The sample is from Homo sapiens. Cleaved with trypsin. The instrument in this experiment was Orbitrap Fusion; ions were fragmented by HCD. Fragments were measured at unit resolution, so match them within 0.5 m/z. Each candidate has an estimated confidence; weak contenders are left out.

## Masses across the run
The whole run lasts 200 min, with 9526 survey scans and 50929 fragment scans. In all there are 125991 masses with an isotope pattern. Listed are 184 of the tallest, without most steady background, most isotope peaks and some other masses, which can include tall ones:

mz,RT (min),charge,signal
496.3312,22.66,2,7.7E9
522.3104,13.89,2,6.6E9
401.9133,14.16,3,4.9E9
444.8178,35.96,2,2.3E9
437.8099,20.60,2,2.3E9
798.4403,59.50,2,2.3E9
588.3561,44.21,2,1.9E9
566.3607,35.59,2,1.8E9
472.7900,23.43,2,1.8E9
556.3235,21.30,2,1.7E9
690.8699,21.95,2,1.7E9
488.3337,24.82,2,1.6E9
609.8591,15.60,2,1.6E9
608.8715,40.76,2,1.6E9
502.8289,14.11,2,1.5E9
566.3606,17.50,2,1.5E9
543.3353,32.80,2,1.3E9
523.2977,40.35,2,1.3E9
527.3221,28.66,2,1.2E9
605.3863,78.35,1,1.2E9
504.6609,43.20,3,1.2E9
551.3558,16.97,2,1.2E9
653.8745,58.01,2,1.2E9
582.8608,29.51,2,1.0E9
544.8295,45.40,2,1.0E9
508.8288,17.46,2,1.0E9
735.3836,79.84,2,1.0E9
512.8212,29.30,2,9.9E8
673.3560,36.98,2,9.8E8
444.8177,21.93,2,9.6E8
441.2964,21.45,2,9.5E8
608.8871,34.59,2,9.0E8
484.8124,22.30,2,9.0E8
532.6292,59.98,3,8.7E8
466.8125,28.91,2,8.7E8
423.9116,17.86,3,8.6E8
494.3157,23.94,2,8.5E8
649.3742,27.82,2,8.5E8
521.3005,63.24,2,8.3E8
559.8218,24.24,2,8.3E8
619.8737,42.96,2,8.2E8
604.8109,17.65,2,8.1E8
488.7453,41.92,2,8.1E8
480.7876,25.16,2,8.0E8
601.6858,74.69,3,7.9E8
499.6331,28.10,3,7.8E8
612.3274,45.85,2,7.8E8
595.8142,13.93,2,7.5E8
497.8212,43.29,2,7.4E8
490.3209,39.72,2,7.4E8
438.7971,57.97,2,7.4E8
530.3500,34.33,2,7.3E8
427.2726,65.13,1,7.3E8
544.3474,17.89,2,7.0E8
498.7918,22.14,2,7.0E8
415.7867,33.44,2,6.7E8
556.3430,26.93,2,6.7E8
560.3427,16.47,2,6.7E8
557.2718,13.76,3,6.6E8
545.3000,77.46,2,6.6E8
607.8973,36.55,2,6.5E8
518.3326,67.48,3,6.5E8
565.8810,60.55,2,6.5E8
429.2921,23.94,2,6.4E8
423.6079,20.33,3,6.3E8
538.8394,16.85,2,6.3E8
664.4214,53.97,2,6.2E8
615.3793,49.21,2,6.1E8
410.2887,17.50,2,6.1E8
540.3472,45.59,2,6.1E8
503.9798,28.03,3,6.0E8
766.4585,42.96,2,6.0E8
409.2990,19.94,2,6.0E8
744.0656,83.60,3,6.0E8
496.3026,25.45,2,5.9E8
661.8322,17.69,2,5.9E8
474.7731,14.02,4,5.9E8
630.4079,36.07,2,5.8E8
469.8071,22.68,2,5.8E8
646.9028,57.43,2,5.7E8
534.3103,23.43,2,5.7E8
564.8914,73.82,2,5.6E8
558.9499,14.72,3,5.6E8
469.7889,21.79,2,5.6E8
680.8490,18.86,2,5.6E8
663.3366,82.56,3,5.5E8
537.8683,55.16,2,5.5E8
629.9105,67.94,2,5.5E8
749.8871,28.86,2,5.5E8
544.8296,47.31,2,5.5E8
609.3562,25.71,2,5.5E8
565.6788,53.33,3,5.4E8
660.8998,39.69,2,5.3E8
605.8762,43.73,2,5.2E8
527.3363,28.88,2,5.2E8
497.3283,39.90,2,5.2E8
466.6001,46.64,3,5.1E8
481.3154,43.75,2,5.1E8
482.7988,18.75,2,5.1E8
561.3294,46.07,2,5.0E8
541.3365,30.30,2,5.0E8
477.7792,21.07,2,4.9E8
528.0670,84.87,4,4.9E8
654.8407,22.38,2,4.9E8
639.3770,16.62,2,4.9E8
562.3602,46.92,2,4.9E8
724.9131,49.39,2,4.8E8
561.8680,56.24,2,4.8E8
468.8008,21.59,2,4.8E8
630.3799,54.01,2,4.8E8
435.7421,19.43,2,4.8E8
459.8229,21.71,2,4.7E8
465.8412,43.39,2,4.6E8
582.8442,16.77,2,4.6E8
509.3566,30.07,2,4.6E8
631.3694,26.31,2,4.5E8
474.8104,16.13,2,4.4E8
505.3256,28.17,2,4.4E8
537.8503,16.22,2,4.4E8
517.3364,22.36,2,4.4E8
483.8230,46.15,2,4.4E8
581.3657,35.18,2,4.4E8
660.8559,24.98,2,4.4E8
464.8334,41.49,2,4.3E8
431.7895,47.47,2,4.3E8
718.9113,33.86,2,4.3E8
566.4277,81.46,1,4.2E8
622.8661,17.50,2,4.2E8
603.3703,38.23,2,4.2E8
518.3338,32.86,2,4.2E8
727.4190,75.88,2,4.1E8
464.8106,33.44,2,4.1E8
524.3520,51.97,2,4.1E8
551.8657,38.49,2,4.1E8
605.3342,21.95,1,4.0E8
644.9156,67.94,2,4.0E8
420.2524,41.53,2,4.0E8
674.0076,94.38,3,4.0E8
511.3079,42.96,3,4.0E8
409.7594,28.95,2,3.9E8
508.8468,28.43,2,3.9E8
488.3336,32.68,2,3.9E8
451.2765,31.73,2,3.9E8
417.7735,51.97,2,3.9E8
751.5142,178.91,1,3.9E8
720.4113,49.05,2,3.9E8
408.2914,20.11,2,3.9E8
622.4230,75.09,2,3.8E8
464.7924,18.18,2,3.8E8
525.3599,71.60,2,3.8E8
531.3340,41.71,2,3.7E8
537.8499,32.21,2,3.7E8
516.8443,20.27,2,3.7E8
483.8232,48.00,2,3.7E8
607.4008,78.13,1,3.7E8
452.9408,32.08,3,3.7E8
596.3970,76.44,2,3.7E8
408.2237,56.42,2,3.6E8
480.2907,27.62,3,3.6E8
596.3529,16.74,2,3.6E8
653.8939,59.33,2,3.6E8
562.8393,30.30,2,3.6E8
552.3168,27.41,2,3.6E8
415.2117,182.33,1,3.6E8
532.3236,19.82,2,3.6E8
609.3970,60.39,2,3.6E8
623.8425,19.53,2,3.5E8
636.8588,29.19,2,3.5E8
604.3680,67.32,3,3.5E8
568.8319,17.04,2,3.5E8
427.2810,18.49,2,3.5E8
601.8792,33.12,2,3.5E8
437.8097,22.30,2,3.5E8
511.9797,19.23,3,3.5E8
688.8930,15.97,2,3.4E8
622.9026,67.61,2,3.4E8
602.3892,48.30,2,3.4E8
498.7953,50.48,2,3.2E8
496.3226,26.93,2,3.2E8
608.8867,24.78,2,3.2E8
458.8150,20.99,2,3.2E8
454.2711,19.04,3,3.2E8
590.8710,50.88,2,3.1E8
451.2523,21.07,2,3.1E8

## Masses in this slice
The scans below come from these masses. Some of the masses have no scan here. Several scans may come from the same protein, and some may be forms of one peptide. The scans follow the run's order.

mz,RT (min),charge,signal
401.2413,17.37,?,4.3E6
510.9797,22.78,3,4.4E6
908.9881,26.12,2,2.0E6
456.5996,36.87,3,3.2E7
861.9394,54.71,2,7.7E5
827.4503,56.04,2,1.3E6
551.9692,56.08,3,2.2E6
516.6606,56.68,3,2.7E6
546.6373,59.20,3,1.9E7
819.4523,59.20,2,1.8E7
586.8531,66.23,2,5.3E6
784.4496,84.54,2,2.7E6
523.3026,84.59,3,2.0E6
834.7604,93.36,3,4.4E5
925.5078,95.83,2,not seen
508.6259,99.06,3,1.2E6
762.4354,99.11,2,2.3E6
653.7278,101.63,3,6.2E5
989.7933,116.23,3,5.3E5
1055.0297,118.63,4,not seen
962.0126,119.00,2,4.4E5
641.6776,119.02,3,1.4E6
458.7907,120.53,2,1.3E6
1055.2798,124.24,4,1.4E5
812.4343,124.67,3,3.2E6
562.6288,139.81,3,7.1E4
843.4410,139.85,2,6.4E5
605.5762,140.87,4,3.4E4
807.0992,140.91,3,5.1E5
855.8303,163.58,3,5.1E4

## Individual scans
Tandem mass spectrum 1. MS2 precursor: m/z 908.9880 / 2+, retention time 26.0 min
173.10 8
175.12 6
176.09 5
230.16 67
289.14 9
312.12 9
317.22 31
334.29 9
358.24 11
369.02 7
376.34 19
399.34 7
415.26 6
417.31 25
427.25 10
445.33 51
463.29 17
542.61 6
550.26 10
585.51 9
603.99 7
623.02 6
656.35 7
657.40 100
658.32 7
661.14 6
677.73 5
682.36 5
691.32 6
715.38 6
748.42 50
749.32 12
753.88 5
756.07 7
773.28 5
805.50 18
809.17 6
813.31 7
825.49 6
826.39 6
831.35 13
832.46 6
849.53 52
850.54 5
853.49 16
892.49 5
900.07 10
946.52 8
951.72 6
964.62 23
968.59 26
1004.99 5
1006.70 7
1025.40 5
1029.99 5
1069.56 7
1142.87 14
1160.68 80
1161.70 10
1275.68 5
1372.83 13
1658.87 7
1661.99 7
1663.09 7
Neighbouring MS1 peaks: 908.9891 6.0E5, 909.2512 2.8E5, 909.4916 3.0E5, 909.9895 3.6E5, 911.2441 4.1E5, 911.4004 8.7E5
Top candidate: (tmt)-SQPDPVDTPTSSK(tmt)
Chance of being right: 99%
From: Proliferation marker protein Ki-67 (MKI67, P46013)
Marked peaks:
376.34 → y1
463.29 → y2
550.26 → y3
748.42 → y5
849.53 → y6
964.62 → y7
1160.68 → y9
1275.68 → y10
1372.83 → y11
317.22 → b1
445.33 → b2
657.40 → b4
853.49 → b6
968.59 → b7
1069.56 → b8
358.24 → y1-H2O
946.52 → y7-H2O
427.25 → b2-H2O
289.14 → a1
417.31 → a2
825.49 → a6
900.07 → parent-H2O++
658.32 → b4 13C
749.32 → y5 13C
850.54 → y6 13C
1161.70 → y9 13C

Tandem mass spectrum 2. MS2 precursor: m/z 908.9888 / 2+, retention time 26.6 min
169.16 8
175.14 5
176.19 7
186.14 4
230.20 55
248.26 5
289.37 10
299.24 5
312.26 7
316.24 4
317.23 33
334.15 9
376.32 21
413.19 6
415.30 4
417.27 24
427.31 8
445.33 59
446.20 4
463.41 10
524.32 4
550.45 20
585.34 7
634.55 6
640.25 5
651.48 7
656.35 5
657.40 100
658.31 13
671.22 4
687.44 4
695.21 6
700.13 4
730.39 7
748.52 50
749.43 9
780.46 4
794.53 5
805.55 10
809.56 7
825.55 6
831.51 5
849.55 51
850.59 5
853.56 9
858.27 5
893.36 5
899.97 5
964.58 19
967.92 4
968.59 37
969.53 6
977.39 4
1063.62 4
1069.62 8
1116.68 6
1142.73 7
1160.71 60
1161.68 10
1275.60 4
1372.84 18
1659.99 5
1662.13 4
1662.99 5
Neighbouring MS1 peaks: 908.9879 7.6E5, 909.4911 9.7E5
Same precursor as scan 1. Shared peaks include scan 1's y2, y3, y5, y6, y7, y9, y10 and y11.
Top candidate: (tmt)-SQPDPVDTPTSSK(tmt)
Chance of being right: 99%
From: Proliferation marker protein Ki-67 (MKI67, P46013)
Marked peaks:
376.32 → y1
463.41 → y2
550.45 → y3
651.48 → y4
748.52 → y5
849.55 → y6
964.58 → y7
1063.62 → y8
1160.71 → y9
1275.60 → y10
1372.84 → y11
317.23 → b1
445.33 → b2
657.40 → b4
853.56 → b6
968.59 → b7
1069.62 → b8
831.51 → y6-H2O
1142.73 → y9-H2O
427.31 → b2-H2O
524.32 → b3-H2O
640.25 → b4-NH3
289.37 → a1
417.27 → a2
825.55 → a6
899.97 → parent-H2O++
446.20 → b2 13C
658.31 → b4 13C
749.43 → y5 13C
850.59 → y6 13C
969.53 → b7 13C
1161.68 → y9 13C

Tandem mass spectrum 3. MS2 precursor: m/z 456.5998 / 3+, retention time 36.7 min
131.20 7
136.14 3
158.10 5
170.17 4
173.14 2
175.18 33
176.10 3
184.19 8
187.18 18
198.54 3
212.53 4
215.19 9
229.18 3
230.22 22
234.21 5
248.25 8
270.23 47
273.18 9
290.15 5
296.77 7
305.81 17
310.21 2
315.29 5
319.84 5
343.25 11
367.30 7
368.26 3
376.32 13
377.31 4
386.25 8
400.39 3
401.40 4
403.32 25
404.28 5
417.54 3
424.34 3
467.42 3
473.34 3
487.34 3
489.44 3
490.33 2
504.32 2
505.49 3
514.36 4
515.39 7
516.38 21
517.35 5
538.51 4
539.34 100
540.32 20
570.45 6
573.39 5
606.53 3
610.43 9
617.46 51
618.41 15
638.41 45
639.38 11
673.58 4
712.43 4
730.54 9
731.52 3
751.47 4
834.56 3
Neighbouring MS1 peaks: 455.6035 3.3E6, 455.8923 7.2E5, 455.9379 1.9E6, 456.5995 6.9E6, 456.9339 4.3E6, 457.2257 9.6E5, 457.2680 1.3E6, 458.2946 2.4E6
Top candidate: (tmt)-HGDVITIIDR
Chance of being right: 99%
From: Proliferation marker protein Ki-67 (MKI67, P46013)
Marked peaks:
175.18 → y1
290.15 → y2
403.32 → y3
516.38 → y4
617.46 → y5
730.54 → y6
367.30 → b1
424.34 → b2
539.34 → b3
270.23 → b3++
638.41 → b4
751.47 → b5
376.32 → b5++
273.18 → y2-NH3
386.25 → y3-NH3
834.56 → b6-H2O
610.43 → a4
404.28 → y3 13C
517.35 → y4 13C
540.32 → b3 13C
618.41 → y5 13C
639.38 → b4 13C
731.52 → y6 13C

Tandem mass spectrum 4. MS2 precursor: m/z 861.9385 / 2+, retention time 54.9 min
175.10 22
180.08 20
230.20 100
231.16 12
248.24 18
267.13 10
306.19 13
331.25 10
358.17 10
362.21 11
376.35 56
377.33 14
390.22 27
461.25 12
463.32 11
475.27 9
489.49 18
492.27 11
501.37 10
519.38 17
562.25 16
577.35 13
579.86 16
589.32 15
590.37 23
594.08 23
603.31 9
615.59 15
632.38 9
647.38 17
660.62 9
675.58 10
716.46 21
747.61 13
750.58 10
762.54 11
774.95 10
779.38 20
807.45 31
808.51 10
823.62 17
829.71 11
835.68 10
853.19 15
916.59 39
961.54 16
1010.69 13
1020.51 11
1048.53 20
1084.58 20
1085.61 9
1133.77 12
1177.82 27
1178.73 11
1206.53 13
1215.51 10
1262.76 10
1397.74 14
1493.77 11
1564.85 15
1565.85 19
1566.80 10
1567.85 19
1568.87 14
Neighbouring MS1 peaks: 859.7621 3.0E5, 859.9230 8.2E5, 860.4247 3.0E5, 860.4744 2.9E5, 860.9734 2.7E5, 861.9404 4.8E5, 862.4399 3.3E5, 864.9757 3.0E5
Top candidate: (tmt)-C(cam)AEGC(cam)PGSWIK(tmt)
Chance of being right: 99%
From: N-acetylglucosamine-1-phosphotransferase subunits alpha/beta (GNPTAB, Q3T906)
Marked peaks:
376.35 → y1
489.49 → y2
675.58 → y3
762.54 → y4
916.59 → y6
1133.77 → y8
1262.76 → y9
390.22 → b1
461.25 → b2
590.37 → b3
647.38 → b4
807.45 → b5
961.54 → b7
1048.53 → b8
362.21 → a1
779.38 → a5
1020.51 → a8
853.19 → parent-H2O++
377.33 → y1 13C
808.51 → b5 13C

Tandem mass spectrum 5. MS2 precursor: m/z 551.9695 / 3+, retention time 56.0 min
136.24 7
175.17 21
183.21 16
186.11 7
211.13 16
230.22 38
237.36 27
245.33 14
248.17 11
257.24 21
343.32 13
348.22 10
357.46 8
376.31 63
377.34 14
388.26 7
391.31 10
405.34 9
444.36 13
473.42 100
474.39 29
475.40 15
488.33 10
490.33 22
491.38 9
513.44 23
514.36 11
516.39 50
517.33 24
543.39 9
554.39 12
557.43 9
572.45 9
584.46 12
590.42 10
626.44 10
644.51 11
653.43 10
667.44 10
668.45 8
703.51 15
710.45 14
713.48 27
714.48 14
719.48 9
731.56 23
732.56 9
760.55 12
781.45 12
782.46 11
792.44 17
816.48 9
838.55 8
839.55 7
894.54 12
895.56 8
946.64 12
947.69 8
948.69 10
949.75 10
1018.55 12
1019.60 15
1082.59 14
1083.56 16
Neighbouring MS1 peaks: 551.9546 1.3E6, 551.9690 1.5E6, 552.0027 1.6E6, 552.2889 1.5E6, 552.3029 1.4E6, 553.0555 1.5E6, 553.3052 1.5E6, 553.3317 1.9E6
Top candidate: (tmt)-LM(ox)YGQEDVPK(tmt)
Chance of being right: 99%
From: Large ribosomal subunit protein mL45 (MRPL45, Q9BRJ2)
Marked peaks:
376.31 → y1
473.42 → y2
237.36 → y2++
572.45 → y3
816.48 → y5
343.32 → b1
490.33 → b2
653.43 → b3
710.45 → b4
838.55 → b5
1082.59 → b7
136.24 → imm. Y
377.34 → y1 13C
474.39 → y2 13C
491.38 → b2 13C

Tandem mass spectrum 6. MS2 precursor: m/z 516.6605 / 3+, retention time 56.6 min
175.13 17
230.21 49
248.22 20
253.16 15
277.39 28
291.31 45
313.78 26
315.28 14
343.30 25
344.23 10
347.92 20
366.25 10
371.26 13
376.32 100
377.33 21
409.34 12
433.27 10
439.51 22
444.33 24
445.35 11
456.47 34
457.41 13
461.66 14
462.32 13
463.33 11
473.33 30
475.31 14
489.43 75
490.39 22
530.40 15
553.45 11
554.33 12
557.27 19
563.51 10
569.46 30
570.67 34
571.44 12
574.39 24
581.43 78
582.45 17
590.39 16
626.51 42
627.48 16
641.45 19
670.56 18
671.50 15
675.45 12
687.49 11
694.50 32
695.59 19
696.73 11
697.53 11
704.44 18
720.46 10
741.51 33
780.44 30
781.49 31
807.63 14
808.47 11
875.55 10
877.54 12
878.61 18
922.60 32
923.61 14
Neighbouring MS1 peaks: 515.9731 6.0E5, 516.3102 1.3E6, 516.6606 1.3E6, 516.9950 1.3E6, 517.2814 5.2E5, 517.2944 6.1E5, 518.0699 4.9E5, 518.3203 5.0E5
Top candidate: (tmt)-LTHLIDHLK(tmt)
Chance of being right: 99%
From: Pericentriolar material 1 protein (PCM1, Q15154)
Marked peaks:
376.32 → y1
489.43 → y2
626.51 → y3
313.78 → y3++
741.51 → y4
371.26 → y4++
343.30 → b1
444.33 → b2
581.43 → b3
291.31 → b3++
694.50 → b4
347.92 → b4++
807.63 → b5
922.60 → b6
530.40 → b7++
315.28 → a1
377.33 → y1 13C
490.39 → y2 13C
582.45 → b3 13C
627.48 → y3 13C
695.59 → b4 13C
923.61 → b6 13C

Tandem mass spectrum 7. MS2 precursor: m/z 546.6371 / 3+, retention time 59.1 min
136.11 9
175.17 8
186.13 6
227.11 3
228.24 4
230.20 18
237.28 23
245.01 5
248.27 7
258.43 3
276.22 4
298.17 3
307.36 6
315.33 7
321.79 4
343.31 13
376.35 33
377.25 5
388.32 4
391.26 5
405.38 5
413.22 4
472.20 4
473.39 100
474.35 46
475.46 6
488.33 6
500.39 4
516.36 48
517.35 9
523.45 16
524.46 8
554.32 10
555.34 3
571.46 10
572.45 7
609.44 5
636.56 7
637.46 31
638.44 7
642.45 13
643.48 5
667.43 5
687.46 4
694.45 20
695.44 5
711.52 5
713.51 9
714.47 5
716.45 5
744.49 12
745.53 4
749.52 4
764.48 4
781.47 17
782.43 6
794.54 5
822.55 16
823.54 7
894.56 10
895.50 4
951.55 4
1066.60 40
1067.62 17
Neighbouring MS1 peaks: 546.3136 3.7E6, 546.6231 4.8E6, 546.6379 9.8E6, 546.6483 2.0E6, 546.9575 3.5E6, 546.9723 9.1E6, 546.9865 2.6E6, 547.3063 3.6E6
Relative to scan 5, the neutral mass is about 16.00 Da lighter. Recurring here: that scan's b1, y1, y2 and y2++. Shifted by that mass: scan 5's b3 to 637.46, b4 to 694.45, b5 to 822.55, b7 to 1066.60.
Top candidate: (tmt)-LMYGQEDVPK(tmt)
Chance of being right: 99%
From: Large ribosomal subunit protein mL45 (MRPL45, Q9BRJ2)
Marked peaks:
376.35 → y1
473.39 → y2
237.28 → y2++
687.46 → y4
343.31 → b1
637.46 → b3
694.45 → b4
822.55 → b5
951.55 → b6
1066.60 → b7
315.33 → a1
609.44 → a3
136.11 → imm. Y
377.25 → y1 13C
638.44 → b3 13C
695.44 → b4 13C
823.54 → b5 13C
1067.62 → b7 13C

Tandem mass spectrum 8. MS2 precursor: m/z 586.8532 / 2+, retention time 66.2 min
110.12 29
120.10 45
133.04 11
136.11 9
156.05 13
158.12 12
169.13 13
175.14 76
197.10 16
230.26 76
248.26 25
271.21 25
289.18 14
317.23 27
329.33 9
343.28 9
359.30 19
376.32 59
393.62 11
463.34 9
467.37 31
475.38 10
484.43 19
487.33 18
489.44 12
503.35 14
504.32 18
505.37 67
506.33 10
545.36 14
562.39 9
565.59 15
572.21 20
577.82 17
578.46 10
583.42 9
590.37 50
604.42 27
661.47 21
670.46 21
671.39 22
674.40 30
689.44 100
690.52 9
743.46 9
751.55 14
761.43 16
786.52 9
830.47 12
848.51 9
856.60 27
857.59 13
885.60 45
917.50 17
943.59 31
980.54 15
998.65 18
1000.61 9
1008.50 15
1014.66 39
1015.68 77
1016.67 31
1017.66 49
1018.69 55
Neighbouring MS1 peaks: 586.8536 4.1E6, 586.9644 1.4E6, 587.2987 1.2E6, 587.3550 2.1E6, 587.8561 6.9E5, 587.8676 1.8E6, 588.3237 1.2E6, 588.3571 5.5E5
Top candidate: (tmt)-SWSVPVIR
Chance of being right: 99%
From: DNA (cytosine-5)-methyltransferase 3B (DNMT3B, Q9UBC3) (or a close relative)
Marked peaks:
175.14 → y1
484.43 → y4
583.42 → y5
670.46 → y6
856.60 → y7
317.23 → b1
503.35 → b2
590.37 → b3
689.44 → b4
786.52 → b5
885.60 → b6
998.65 → b7
158.12 → y1-NH3
271.21 → y2-NH3
467.37 → y4-NH3
671.39 → b4-H2O
980.54 → b7-H2O
289.18 → a1
475.38 → a2
562.39 → a3
661.47 → a4
577.82 → parent-H2O++
690.52 → b4 13C
857.59 → y7 13C

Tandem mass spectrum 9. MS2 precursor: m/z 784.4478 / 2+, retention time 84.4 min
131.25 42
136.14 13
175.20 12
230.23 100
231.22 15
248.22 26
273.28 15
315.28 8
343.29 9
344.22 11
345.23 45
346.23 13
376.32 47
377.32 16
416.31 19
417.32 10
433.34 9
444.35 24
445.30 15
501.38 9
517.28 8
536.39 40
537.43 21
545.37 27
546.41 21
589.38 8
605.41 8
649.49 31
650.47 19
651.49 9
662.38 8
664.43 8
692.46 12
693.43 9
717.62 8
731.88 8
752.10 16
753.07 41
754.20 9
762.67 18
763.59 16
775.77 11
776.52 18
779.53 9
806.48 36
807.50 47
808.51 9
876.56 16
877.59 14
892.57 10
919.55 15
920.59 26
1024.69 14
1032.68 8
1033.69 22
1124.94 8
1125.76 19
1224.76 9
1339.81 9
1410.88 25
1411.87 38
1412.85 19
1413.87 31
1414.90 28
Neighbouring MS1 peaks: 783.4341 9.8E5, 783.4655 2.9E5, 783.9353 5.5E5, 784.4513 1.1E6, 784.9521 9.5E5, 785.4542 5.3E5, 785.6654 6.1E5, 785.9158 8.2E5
Top candidate: (tmt)-DVTFNIIC(cam)K(tmt)
Chance of being right: 99%
From: Ephrin type-A receptor 3 (EPHA3, P29320)
Marked peaks:
376.32 → y1
536.39 → y2
649.49 → y3
762.67 → y4
876.56 → y5
345.23 → b1
444.35 → b2
545.37 → b3
692.46 → b4
806.48 → b5
919.55 → b6
1032.68 → b7
416.31 → a2
517.28 → a3
664.43 → a4
775.77 → parent-H2O++
377.32 → y1 13C

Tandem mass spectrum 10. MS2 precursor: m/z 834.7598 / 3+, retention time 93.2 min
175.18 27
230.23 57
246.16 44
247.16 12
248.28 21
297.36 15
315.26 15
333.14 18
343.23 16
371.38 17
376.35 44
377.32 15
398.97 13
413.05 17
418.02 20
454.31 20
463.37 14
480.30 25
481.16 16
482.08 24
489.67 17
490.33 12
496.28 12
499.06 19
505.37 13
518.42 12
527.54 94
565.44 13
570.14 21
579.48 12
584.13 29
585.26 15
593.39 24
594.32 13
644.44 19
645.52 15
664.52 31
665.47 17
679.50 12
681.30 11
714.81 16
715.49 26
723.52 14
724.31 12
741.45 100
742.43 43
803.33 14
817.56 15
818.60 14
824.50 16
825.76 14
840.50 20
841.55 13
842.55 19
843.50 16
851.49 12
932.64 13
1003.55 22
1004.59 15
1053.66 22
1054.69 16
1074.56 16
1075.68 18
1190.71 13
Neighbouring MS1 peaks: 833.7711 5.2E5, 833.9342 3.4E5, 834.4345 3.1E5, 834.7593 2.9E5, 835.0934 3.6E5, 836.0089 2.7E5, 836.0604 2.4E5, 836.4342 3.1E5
Top candidate: (tmt)-IHLAC(cam)TAGIFDAYVPPEGDAR
Chance of being right: 99%
From: Large ribosomal subunit protein mL45 (MRPL45, Q9BRJ2)
Marked peaks:
175.18 → y1
246.16 → y2
644.44 → y6
741.45 → y7
371.38 → y7++
840.50 → y8
1003.55 → y9
1074.56 → y10
480.30 → b2
593.39 → b3
297.36 → b3++
664.52 → b4
824.50 → b5
413.05 → b5++
499.06 → b7++
1053.66 → b8
527.54 → b8++
584.13 → b9++
315.26 → a1
565.44 → a3
343.23 → b1 or y3-H2O
463.37 → b6++ or b2-NH3
665.47 → b4 13C
742.43 → y7 13C
841.55 → y8 13C
1004.59 → y9 13C
1054.69 → b8 13C

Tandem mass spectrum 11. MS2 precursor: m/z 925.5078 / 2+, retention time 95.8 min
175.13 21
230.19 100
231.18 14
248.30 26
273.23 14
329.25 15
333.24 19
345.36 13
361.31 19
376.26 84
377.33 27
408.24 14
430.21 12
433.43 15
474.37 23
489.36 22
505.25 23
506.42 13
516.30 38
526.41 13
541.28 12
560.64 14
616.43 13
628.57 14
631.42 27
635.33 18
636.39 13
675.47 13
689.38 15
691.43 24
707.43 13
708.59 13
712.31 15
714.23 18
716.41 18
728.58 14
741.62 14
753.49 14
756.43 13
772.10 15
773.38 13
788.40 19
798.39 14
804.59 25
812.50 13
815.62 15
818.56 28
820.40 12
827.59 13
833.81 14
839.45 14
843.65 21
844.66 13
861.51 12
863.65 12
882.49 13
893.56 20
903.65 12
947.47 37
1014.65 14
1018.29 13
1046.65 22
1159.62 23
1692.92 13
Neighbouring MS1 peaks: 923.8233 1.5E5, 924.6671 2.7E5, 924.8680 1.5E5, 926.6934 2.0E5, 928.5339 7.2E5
Top candidate: (tmt)-MLTQDEVLWEK(tmt)
Chance of being right: 99%
From: Major vault protein (MVP, Q14764)
Marked peaks:
376.26 → y1
505.25 → y2
691.43 → y3
804.59 → y4
903.65 → y5
361.31 → b1
474.37 → b2
818.56 → b5
947.47 → b6
1046.65 → b7
1159.62 → b8
1014.65 → y6-H2O
333.24 → a1
675.47 → a4
377.33 → y1 13C

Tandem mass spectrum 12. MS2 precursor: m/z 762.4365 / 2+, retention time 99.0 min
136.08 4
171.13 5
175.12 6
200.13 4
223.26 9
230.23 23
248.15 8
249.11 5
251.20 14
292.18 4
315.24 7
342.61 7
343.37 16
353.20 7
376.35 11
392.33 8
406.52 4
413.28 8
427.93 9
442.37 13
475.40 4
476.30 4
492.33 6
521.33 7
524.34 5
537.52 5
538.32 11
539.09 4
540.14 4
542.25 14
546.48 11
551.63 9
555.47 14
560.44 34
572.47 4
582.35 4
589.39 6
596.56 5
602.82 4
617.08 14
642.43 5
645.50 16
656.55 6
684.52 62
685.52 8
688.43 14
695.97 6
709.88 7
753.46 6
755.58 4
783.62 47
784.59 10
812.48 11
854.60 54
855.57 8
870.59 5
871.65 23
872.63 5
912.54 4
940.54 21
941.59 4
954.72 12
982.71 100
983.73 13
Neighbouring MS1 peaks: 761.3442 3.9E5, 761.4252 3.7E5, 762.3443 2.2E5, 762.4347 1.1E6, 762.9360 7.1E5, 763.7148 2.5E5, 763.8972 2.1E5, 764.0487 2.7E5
Top candidate: (tmt)-LVLEVAQHLGES
Chance of being right: 99%
From: ATP synthase F(1) complex subunit beta, mitochondrial (ATP5F1B, P06576)
Marked peaks:
292.18 → y3
542.25 → y5
343.37 → b1
442.37 → b2
555.47 → b3
684.52 → b4
783.62 → b5
854.60 → b6
982.71 → b7
560.44 → b8++
617.08 → b9++
645.50 → b10++
524.34 → y5-H2O
537.52 → b3-H2O
315.24 → a1
656.55 → a4
755.58 → a5
954.72 → a7
753.46 → parent-H2O++
685.52 → b4 13C
784.59 → b5 13C
855.57 → b6 13C
983.73 → b7 13C

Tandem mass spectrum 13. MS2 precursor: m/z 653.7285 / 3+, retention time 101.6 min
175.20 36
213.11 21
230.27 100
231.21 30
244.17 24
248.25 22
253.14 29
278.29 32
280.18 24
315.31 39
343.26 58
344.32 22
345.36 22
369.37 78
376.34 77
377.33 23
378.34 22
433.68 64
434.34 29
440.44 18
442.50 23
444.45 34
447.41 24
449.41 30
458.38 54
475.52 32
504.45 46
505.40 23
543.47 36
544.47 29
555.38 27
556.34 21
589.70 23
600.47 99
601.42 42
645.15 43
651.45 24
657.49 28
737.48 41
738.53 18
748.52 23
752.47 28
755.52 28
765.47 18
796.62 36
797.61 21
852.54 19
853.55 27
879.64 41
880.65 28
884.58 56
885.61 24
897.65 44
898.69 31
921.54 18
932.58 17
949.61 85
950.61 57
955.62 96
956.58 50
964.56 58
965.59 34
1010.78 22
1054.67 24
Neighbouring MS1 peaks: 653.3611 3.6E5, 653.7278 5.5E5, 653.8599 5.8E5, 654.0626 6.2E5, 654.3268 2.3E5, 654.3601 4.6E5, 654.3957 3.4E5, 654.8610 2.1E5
Top candidate: (tmt)-LTVGPVTLPSNFQK(tmt)
Chance of being right: 99%
From: Post-GPI attachment to proteins factor 6 (PGAP6, Q9HCN3)
Marked peaks:
376.34 → y1
504.45 → y2
651.45 → y3
765.47 → y4
852.54 → y5
949.61 → y6
475.52 → y6++
343.26 → b1
444.45 → b2
543.47 → b3
600.47 → b4
796.62 → b6
897.65 → b7
449.41 → b7++
1010.78 → b8
748.52 → y4-NH3
932.58 → y6-NH3
440.44 → b7-H2O++
315.31 → a1
377.33 → y1 13C
601.42 → b4 13C
797.61 → b6 13C
898.69 → b7 13C
950.61 → y6 13C

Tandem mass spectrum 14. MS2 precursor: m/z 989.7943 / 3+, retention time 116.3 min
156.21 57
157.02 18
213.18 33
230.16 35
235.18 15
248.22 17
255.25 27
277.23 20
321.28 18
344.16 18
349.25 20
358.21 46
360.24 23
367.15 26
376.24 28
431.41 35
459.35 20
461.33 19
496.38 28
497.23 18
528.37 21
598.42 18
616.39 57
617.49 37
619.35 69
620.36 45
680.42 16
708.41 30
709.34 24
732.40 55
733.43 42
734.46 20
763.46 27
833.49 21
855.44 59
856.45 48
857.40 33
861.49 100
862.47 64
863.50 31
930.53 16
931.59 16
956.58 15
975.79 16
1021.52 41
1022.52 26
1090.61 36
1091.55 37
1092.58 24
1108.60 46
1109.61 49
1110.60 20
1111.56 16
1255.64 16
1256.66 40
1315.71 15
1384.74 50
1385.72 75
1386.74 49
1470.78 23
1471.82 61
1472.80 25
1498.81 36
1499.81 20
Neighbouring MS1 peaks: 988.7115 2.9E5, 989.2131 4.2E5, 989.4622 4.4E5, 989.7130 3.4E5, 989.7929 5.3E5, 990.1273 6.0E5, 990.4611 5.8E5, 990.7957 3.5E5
Top candidate: (tmt)-QTC(cam)LEC(cam)SFEIPDFPNHFPTYVH
Chance of being right: 99%
From: Pogo transposable element with ZNF domain (POGZ, Q7Z3K3)
Marked peaks:
156.21 → y1
255.25 → y2
616.39 → y5
763.46 → y6
1111.56 → y9
1470.78 → y12
930.53 → y15++
358.21 → b1
459.35 → b2
619.35 → b3
732.40 → b4
861.49 → b5
1021.52 → b6
1108.60 → b7
1255.64 → b8
1384.74 → b9
855.44 → b12++
598.42 → y5-H2O
1091.55 → b7-NH3
431.41 → a2
833.49 → a5
862.47 → b5 13C
1022.52 → b6 13C
1092.58 → b7-NH3 13C

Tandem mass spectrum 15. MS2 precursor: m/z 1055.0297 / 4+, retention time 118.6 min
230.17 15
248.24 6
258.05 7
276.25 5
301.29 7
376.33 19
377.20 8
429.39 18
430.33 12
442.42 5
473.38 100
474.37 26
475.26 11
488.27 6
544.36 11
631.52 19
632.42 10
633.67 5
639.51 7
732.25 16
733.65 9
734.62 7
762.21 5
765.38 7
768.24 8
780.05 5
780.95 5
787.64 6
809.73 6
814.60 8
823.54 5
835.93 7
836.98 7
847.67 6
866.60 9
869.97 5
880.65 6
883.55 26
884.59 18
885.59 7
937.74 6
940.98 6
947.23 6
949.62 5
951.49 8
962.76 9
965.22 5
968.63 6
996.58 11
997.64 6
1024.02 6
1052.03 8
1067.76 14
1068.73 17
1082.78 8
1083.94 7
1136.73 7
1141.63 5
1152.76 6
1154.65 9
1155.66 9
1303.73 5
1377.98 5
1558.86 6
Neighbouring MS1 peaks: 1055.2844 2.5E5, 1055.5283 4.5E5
Top candidate: (tmt)-AQPLEDLASFQELSQTPGHTEELAN(deam)GAADSFTSAPK(tmt)
Chance of being right: 75%
Runners-up: (tmt)-AQPLEDLASFQELSQ(deam)TPGHTEELANGAADSFTSAPK(tmt) - 5%
Too few site-determining ions to place the modification firmly.
From: Proliferation marker protein Ki-67 (MKI67, P46013), if the peptide is right
Marked peaks for the leading candidate:
376.33 → y1
473.38 → y2
544.36 → y3
631.52 → y4
732.25 → y5
1152.76 → y9
301.29 → b1
429.39 → b2
639.51 → b4
883.55 → b6
996.58 → b7
1067.76 → b8
1154.65 → b9
1558.86 → b12
949.62 → y7-NH3
814.60 → y22-H2O+++
1068.73 → y29-H2O+++
866.60 → b6-NH3
1136.73 → b9-H2O
968.63 → a7
474.37 → y2 13C
632.42 → y4 13C
884.59 → b6 13C
997.64 → b7 13C

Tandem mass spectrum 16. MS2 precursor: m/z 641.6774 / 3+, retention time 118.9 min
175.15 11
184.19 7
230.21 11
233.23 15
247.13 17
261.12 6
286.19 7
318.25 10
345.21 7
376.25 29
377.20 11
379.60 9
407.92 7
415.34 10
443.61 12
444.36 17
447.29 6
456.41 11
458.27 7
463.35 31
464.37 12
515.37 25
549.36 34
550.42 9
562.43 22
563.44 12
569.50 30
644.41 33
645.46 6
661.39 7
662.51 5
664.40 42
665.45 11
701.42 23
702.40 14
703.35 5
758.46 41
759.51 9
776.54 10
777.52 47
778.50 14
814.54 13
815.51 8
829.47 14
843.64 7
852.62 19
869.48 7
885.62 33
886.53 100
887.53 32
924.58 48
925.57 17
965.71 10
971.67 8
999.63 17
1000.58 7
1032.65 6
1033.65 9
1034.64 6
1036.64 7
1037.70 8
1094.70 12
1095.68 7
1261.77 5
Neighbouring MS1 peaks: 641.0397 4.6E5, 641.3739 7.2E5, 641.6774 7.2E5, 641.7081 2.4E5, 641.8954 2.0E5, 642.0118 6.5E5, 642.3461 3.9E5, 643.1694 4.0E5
Top candidate: (tmt)-DVAENAGLFIDFVQR
Chance of being right: 99%
From: Pogo transposable element with ZNF domain (POGZ, Q7Z3K3)
Marked peaks:
175.15 → y1
549.36 → y4
664.40 → y5
777.52 → y6
924.58 → y7
1037.70 → y8
1094.70 → y9
345.21 → b1
444.36 → b2
515.37 → b3
644.41 → b4
758.46 → b5
829.47 → b6
415.34 → b6++
886.53 → b7
443.61 → b7++
999.63 → b8
286.19 → y2-NH3
1261.77 → y11-H2O
869.48 → b7-NH3
550.42 → y4 13C
645.46 → b4 13C
665.45 → y5 13C
778.50 → y6 13C
887.53 → b7 13C
925.57 → y7 13C
1000.58 → b8 13C
1095.68 → y9 13C

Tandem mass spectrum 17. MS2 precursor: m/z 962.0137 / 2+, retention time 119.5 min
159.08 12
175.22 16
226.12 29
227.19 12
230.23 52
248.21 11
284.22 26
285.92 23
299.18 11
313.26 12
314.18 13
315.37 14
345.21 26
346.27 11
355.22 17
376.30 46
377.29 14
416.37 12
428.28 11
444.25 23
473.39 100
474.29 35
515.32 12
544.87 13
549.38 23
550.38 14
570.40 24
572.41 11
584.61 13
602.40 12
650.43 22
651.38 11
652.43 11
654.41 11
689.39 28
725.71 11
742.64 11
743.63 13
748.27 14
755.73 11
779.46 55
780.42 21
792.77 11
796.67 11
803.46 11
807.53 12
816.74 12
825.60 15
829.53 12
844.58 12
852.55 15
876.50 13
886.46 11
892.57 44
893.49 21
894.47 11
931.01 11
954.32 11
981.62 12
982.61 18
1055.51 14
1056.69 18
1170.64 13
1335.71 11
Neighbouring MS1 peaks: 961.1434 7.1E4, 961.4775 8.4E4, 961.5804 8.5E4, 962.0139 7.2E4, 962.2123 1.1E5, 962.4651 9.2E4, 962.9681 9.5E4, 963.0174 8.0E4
Same neutral mass as scan 16, in a different charge state. Recurring here: that scan's b1, b2, b3, b6, b7, y1 and y4.
Top candidate: (tmt)-DVAENAGLFIDFVQR
Chance of being right: 90%
From: Pogo transposable element with ZNF domain (POGZ, Q7Z3K3)
Marked peaks:
175.22 → y1
549.38 → y4
345.21 → b1
444.25 → b2
515.32 → b3
829.53 → b6
886.46 → b7
981.62 → b8-H2O
982.61 → b8-NH3
416.37 → a2

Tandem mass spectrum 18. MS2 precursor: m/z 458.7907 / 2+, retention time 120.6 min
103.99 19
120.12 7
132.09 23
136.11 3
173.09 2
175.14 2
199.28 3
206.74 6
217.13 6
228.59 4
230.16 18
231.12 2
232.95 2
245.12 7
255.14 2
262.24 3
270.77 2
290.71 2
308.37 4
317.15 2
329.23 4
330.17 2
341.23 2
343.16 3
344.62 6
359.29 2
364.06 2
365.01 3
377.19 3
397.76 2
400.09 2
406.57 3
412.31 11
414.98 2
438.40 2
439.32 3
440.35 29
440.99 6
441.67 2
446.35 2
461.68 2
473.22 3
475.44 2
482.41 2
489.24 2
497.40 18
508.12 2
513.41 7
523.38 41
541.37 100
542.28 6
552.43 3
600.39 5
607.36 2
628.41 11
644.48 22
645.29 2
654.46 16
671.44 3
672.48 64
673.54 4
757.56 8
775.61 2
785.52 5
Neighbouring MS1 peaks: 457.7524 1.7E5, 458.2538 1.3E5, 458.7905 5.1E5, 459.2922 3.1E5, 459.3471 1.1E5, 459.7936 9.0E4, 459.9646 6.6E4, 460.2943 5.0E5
Top candidate: no reliable match

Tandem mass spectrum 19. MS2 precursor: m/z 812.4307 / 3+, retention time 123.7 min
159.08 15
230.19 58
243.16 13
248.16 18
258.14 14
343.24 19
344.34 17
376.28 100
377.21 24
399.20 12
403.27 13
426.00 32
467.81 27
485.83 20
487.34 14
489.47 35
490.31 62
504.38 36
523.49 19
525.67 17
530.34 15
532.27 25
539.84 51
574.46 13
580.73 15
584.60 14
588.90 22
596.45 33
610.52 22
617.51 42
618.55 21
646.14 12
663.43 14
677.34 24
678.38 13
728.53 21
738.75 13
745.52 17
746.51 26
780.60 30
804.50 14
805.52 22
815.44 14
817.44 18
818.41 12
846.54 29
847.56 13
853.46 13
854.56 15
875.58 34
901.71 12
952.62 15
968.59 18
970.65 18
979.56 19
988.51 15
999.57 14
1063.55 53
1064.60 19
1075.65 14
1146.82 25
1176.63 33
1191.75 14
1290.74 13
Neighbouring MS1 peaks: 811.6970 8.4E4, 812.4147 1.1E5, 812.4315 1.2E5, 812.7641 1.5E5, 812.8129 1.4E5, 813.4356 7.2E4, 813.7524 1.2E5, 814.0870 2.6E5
Top candidate: (tmt)-NADM(ox)QEELIASLEEQLK(tmt)
Chance of being right: 99%
From: Pogo transposable element with ZNF domain (POGZ, Q7Z3K3)
Marked peaks:
376.28 → y1
489.47 → y2
617.51 → y3
746.51 → y4
875.58 → y5
1075.65 → y7
1146.82 → y8
530.34 → b3
677.34 → b4
805.52 → b5
1063.55 → b7
1176.63 → b8
588.90 → b8++
728.53 → y4-H2O
970.65 → y6-H2O
377.21 → y1 13C
618.55 → y3 13C
678.38 → b4 13C
1064.60 → b7 13C

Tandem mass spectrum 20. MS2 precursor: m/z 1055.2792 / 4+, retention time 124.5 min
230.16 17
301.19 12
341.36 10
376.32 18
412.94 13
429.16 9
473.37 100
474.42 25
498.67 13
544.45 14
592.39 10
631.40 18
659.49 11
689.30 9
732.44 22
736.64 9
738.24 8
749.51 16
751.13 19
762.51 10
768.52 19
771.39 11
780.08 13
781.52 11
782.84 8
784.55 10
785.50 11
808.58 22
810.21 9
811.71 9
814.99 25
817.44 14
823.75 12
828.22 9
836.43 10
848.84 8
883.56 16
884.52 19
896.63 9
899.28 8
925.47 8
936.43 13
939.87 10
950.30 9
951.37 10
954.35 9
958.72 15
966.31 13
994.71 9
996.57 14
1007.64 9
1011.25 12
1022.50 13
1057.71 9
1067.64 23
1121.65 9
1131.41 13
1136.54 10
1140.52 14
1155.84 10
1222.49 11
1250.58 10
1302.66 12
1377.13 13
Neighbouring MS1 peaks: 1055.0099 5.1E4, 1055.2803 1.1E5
Top candidate: (tmt)-AQPLEDLASFQELSQTPGHTEELAN(deam)GAADSFTSAPK(tmt) picked at isotope +1
Chance of being right: 80%
Runners-up: (tmt)-AQPLEDLASFQELSQ(deam)TPGHTEELANGAADSFTSAPK(tmt) picked at isotope +1 - 5%
From: Proliferation marker protein Ki-67 (MKI67, P46013)
Marked peaks for the leading candidate:
376.32 → y1
473.37 → y2
544.45 → y3
631.40 → y4
732.44 → y5
301.19 → b1
768.52 → b5
883.56 → b6
996.57 → b7
1067.64 → b8
474.42 → y2 13C

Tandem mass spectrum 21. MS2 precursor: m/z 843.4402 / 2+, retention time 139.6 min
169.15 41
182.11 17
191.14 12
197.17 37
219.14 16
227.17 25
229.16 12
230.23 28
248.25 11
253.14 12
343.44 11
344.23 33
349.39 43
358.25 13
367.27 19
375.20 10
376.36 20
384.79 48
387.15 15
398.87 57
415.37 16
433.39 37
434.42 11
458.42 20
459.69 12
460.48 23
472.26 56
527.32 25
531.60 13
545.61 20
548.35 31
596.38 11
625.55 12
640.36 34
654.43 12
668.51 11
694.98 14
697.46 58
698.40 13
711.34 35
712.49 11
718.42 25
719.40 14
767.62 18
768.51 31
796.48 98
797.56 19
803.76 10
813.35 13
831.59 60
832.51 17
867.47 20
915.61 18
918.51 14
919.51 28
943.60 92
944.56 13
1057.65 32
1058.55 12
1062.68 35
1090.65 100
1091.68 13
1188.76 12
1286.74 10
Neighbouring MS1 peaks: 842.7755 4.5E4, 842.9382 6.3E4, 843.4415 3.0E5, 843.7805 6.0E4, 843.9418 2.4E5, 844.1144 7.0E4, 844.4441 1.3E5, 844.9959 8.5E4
Top candidate: (tmt)-HC(cam)LGVFFPVFAY
Chance of being right: 99%
From: Condensin complex subunit 3 (NCAPG, Q9BPX3)
Marked peaks:
182.11 → y1
253.14 → y2
596.38 → y5
367.27 → b1
527.32 → b2
640.36 → b3
697.46 → b4
796.48 → b5
943.60 → b6
472.26 → b6++
1090.65 → b7
1286.74 → b9
768.51 → a5
915.61 → a6
698.40 → b4 13C
797.56 → b5 13C
944.56 → b6 13C
1091.68 → b7 13C

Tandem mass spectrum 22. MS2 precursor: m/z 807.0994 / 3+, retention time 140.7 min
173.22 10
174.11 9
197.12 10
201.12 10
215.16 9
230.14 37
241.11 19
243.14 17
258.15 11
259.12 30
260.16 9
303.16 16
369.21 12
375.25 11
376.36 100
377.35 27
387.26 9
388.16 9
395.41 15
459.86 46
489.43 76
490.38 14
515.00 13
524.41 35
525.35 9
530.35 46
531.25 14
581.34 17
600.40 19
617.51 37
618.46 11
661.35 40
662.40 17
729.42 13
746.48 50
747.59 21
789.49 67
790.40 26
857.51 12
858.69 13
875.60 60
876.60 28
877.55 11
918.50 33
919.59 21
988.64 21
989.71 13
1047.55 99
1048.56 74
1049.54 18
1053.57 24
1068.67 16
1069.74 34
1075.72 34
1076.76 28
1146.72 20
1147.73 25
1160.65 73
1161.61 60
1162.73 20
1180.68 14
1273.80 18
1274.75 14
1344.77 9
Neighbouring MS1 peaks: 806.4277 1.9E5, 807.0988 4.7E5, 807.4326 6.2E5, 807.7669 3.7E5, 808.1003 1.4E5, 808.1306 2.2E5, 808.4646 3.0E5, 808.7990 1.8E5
Relative to scan 19, this peptide measures about 15.99 Da lighter. Recurring here: scan 19's b3, y1, y2, y3, y4, y5, y7 and y8. Moved by the same mass: scan 19's b4 to 661.35, b5 to 789.49, b7 to 1047.55, b8 to 1160.65.
Top candidate: (tmt)-NADMQEELIASLEEQLK(tmt)
Chance of being right: 99%
From: Pogo transposable element with ZNF domain (POGZ, Q7Z3K3)
Marked peaks:
376.36 → y1
489.43 → y2
617.51 → y3
746.48 → y4
875.60 → y5
988.64 → y6
1075.72 → y7
1146.72 → y8
530.35 → b3
661.35 → b4
789.49 → b5
395.41 → b5++
918.50 → b6
459.86 → b6++
1047.55 → b7
524.41 → b7++
1160.65 → b8
1273.80 → b9
1344.77 → b10
857.51 → y5-H2O
387.26 → a2
377.35 → y1 13C
490.38 → y2 13C
531.25 → b3 13C
618.46 → y3 13C
662.40 → b4 13C
747.59 → y4 13C
790.40 → b5 13C
876.60 → y5 13C
919.59 → b6 13C
989.71 → y6 13C
1048.56 → b7 13C
1076.76 → y7 13C
1161.61 → b8 13C
1274.75 → b9 13C

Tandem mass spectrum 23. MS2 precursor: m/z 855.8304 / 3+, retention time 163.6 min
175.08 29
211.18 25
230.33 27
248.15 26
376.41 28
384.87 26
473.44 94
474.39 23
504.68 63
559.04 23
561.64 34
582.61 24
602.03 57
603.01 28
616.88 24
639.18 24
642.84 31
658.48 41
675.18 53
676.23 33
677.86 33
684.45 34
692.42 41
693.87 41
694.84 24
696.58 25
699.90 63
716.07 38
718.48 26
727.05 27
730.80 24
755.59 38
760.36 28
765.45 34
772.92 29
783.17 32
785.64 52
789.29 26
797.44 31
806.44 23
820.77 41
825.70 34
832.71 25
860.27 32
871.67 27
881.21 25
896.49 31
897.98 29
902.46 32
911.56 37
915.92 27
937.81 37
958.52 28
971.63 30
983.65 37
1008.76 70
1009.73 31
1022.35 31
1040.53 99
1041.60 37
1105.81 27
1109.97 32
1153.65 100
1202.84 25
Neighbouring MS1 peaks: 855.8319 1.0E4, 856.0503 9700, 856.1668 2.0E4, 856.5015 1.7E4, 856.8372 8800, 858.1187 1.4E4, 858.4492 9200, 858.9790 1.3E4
Top candidate: (tmt)-DFFGSISGIPLPPPPDLLPK(tmt)
Chance of being right: 99%
From: Beta-galactosidase-1-like protein 2 (GLB1L2, Q8IW92)
Marked peaks:
376.41 → y1
473.44 → y2
911.56 → y6
1008.76 → y7
1105.81 → y8
1202.84 → y9
602.03 → y9++
658.48 → y10++
696.58 → b4
896.49 → b6
983.65 → b7
1040.53 → b8
1153.65 → b9
616.88 → b10-H2O++
1009.73 → y7 13C
1041.60 → b8 13C

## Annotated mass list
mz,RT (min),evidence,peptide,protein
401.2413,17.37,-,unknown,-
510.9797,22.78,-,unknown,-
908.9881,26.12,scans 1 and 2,(tmt)-SQPDPVDTPTSSK(tmt),MKI67
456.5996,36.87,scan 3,(tmt)-HGDVITIIDR,MKI67
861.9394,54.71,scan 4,(tmt)-C(cam)AEGC(cam)PGSWIK(tmt),GNPTAB
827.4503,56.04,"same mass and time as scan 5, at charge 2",(tmt)-LM(ox)YGQEDVPK(tmt),MRPL45
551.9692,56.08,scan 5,(tmt)-LM(ox)YGQEDVPK(tmt),MRPL45
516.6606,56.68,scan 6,(tmt)-LTHLIDHLK(tmt),PCM1
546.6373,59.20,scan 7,(tmt)-LMYGQEDVPK(tmt),MRPL45
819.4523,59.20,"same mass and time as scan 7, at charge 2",(tmt)-LMYGQEDVPK(tmt),MRPL45
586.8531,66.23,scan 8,(tmt)-SWSVPVIR,DNMT3B (or a close relative)
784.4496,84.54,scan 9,(tmt)-DVTFNIIC(cam)K(tmt),EPHA3
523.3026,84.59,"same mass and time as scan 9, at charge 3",(tmt)-DVTFNIIC(cam)K(tmt),EPHA3
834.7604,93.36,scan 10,(tmt)-IHLAC(cam)TAGIFDAYVPPEGDAR,MRPL45
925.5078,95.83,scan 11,(tmt)-MLTQDEVLWEK(tmt),MVP
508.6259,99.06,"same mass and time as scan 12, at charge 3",(tmt)-LVLEVAQHLGES,ATP5F1B
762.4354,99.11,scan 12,(tmt)-LVLEVAQHLGES,ATP5F1B
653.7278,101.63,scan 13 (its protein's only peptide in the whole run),(tmt)-LTVGPVTLPSNFQK(tmt),PGAP6 (rests on one peptide)
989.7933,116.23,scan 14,(tmt)-QTC(cam)LEC(cam)SFEIPDFPNHFPTYVH,POGZ
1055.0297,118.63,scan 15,(tmt)-AQPLEDLASFQELSQTPGHTEELAN(deam)GAADSFTSAPK(tmt) (uncertain),"MKI67, if the peptide is right"
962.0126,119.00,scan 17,(tmt)-DVAENAGLFIDFVQR,POGZ
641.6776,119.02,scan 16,(tmt)-DVAENAGLFIDFVQR,POGZ
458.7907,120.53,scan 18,unknown,-
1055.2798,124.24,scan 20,(tmt)-AQPLEDLASFQELSQTPGHTEELAN(deam)GAADSFTSAPK(tmt) picked at isotope +1 (uncertain),MKI67
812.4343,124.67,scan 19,(tmt)-NADM(ox)QEELIASLEEQLK(tmt),POGZ
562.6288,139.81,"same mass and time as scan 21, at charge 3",(tmt)-HC(cam)LGVFFPVFAY,NCAPG
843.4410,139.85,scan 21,(tmt)-HC(cam)LGVFFPVFAY,NCAPG
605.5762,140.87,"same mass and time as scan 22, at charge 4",(tmt)-NADMQEELIASLEEQLK(tmt),POGZ
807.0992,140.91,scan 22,(tmt)-NADMQEELIASLEEQLK(tmt),POGZ
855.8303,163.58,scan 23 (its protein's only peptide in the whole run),(tmt)-DFFGSISGIPLPPPPDLLPK(tmt),GLB1L2 (rests on one peptide)

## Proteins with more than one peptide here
- Scans 1, 2, 3 and 20: 3 peptides of Proliferation marker protein Ki-67 (MKI67, P46013). These scans cover residues 84-93, 1496-1508 and 2912-2947 of its 3256 residues. Scan 15 may belong here too.
- Scans 5, 7 and 10: 2 peptides of Large ribosomal subunit protein mL45 (MRPL45, Q9BRJ2). These scans cover residues 76-96 and 231-240 of its 306 residues.
- Scans 14, 16, 17, 19 and 22: 3 peptides of Pogo transposable element with ZNF domain (POGZ, Q7Z3K3). These scans cover residues 751-772, 1096-1110 and 1342-1358 of its 1410 residues.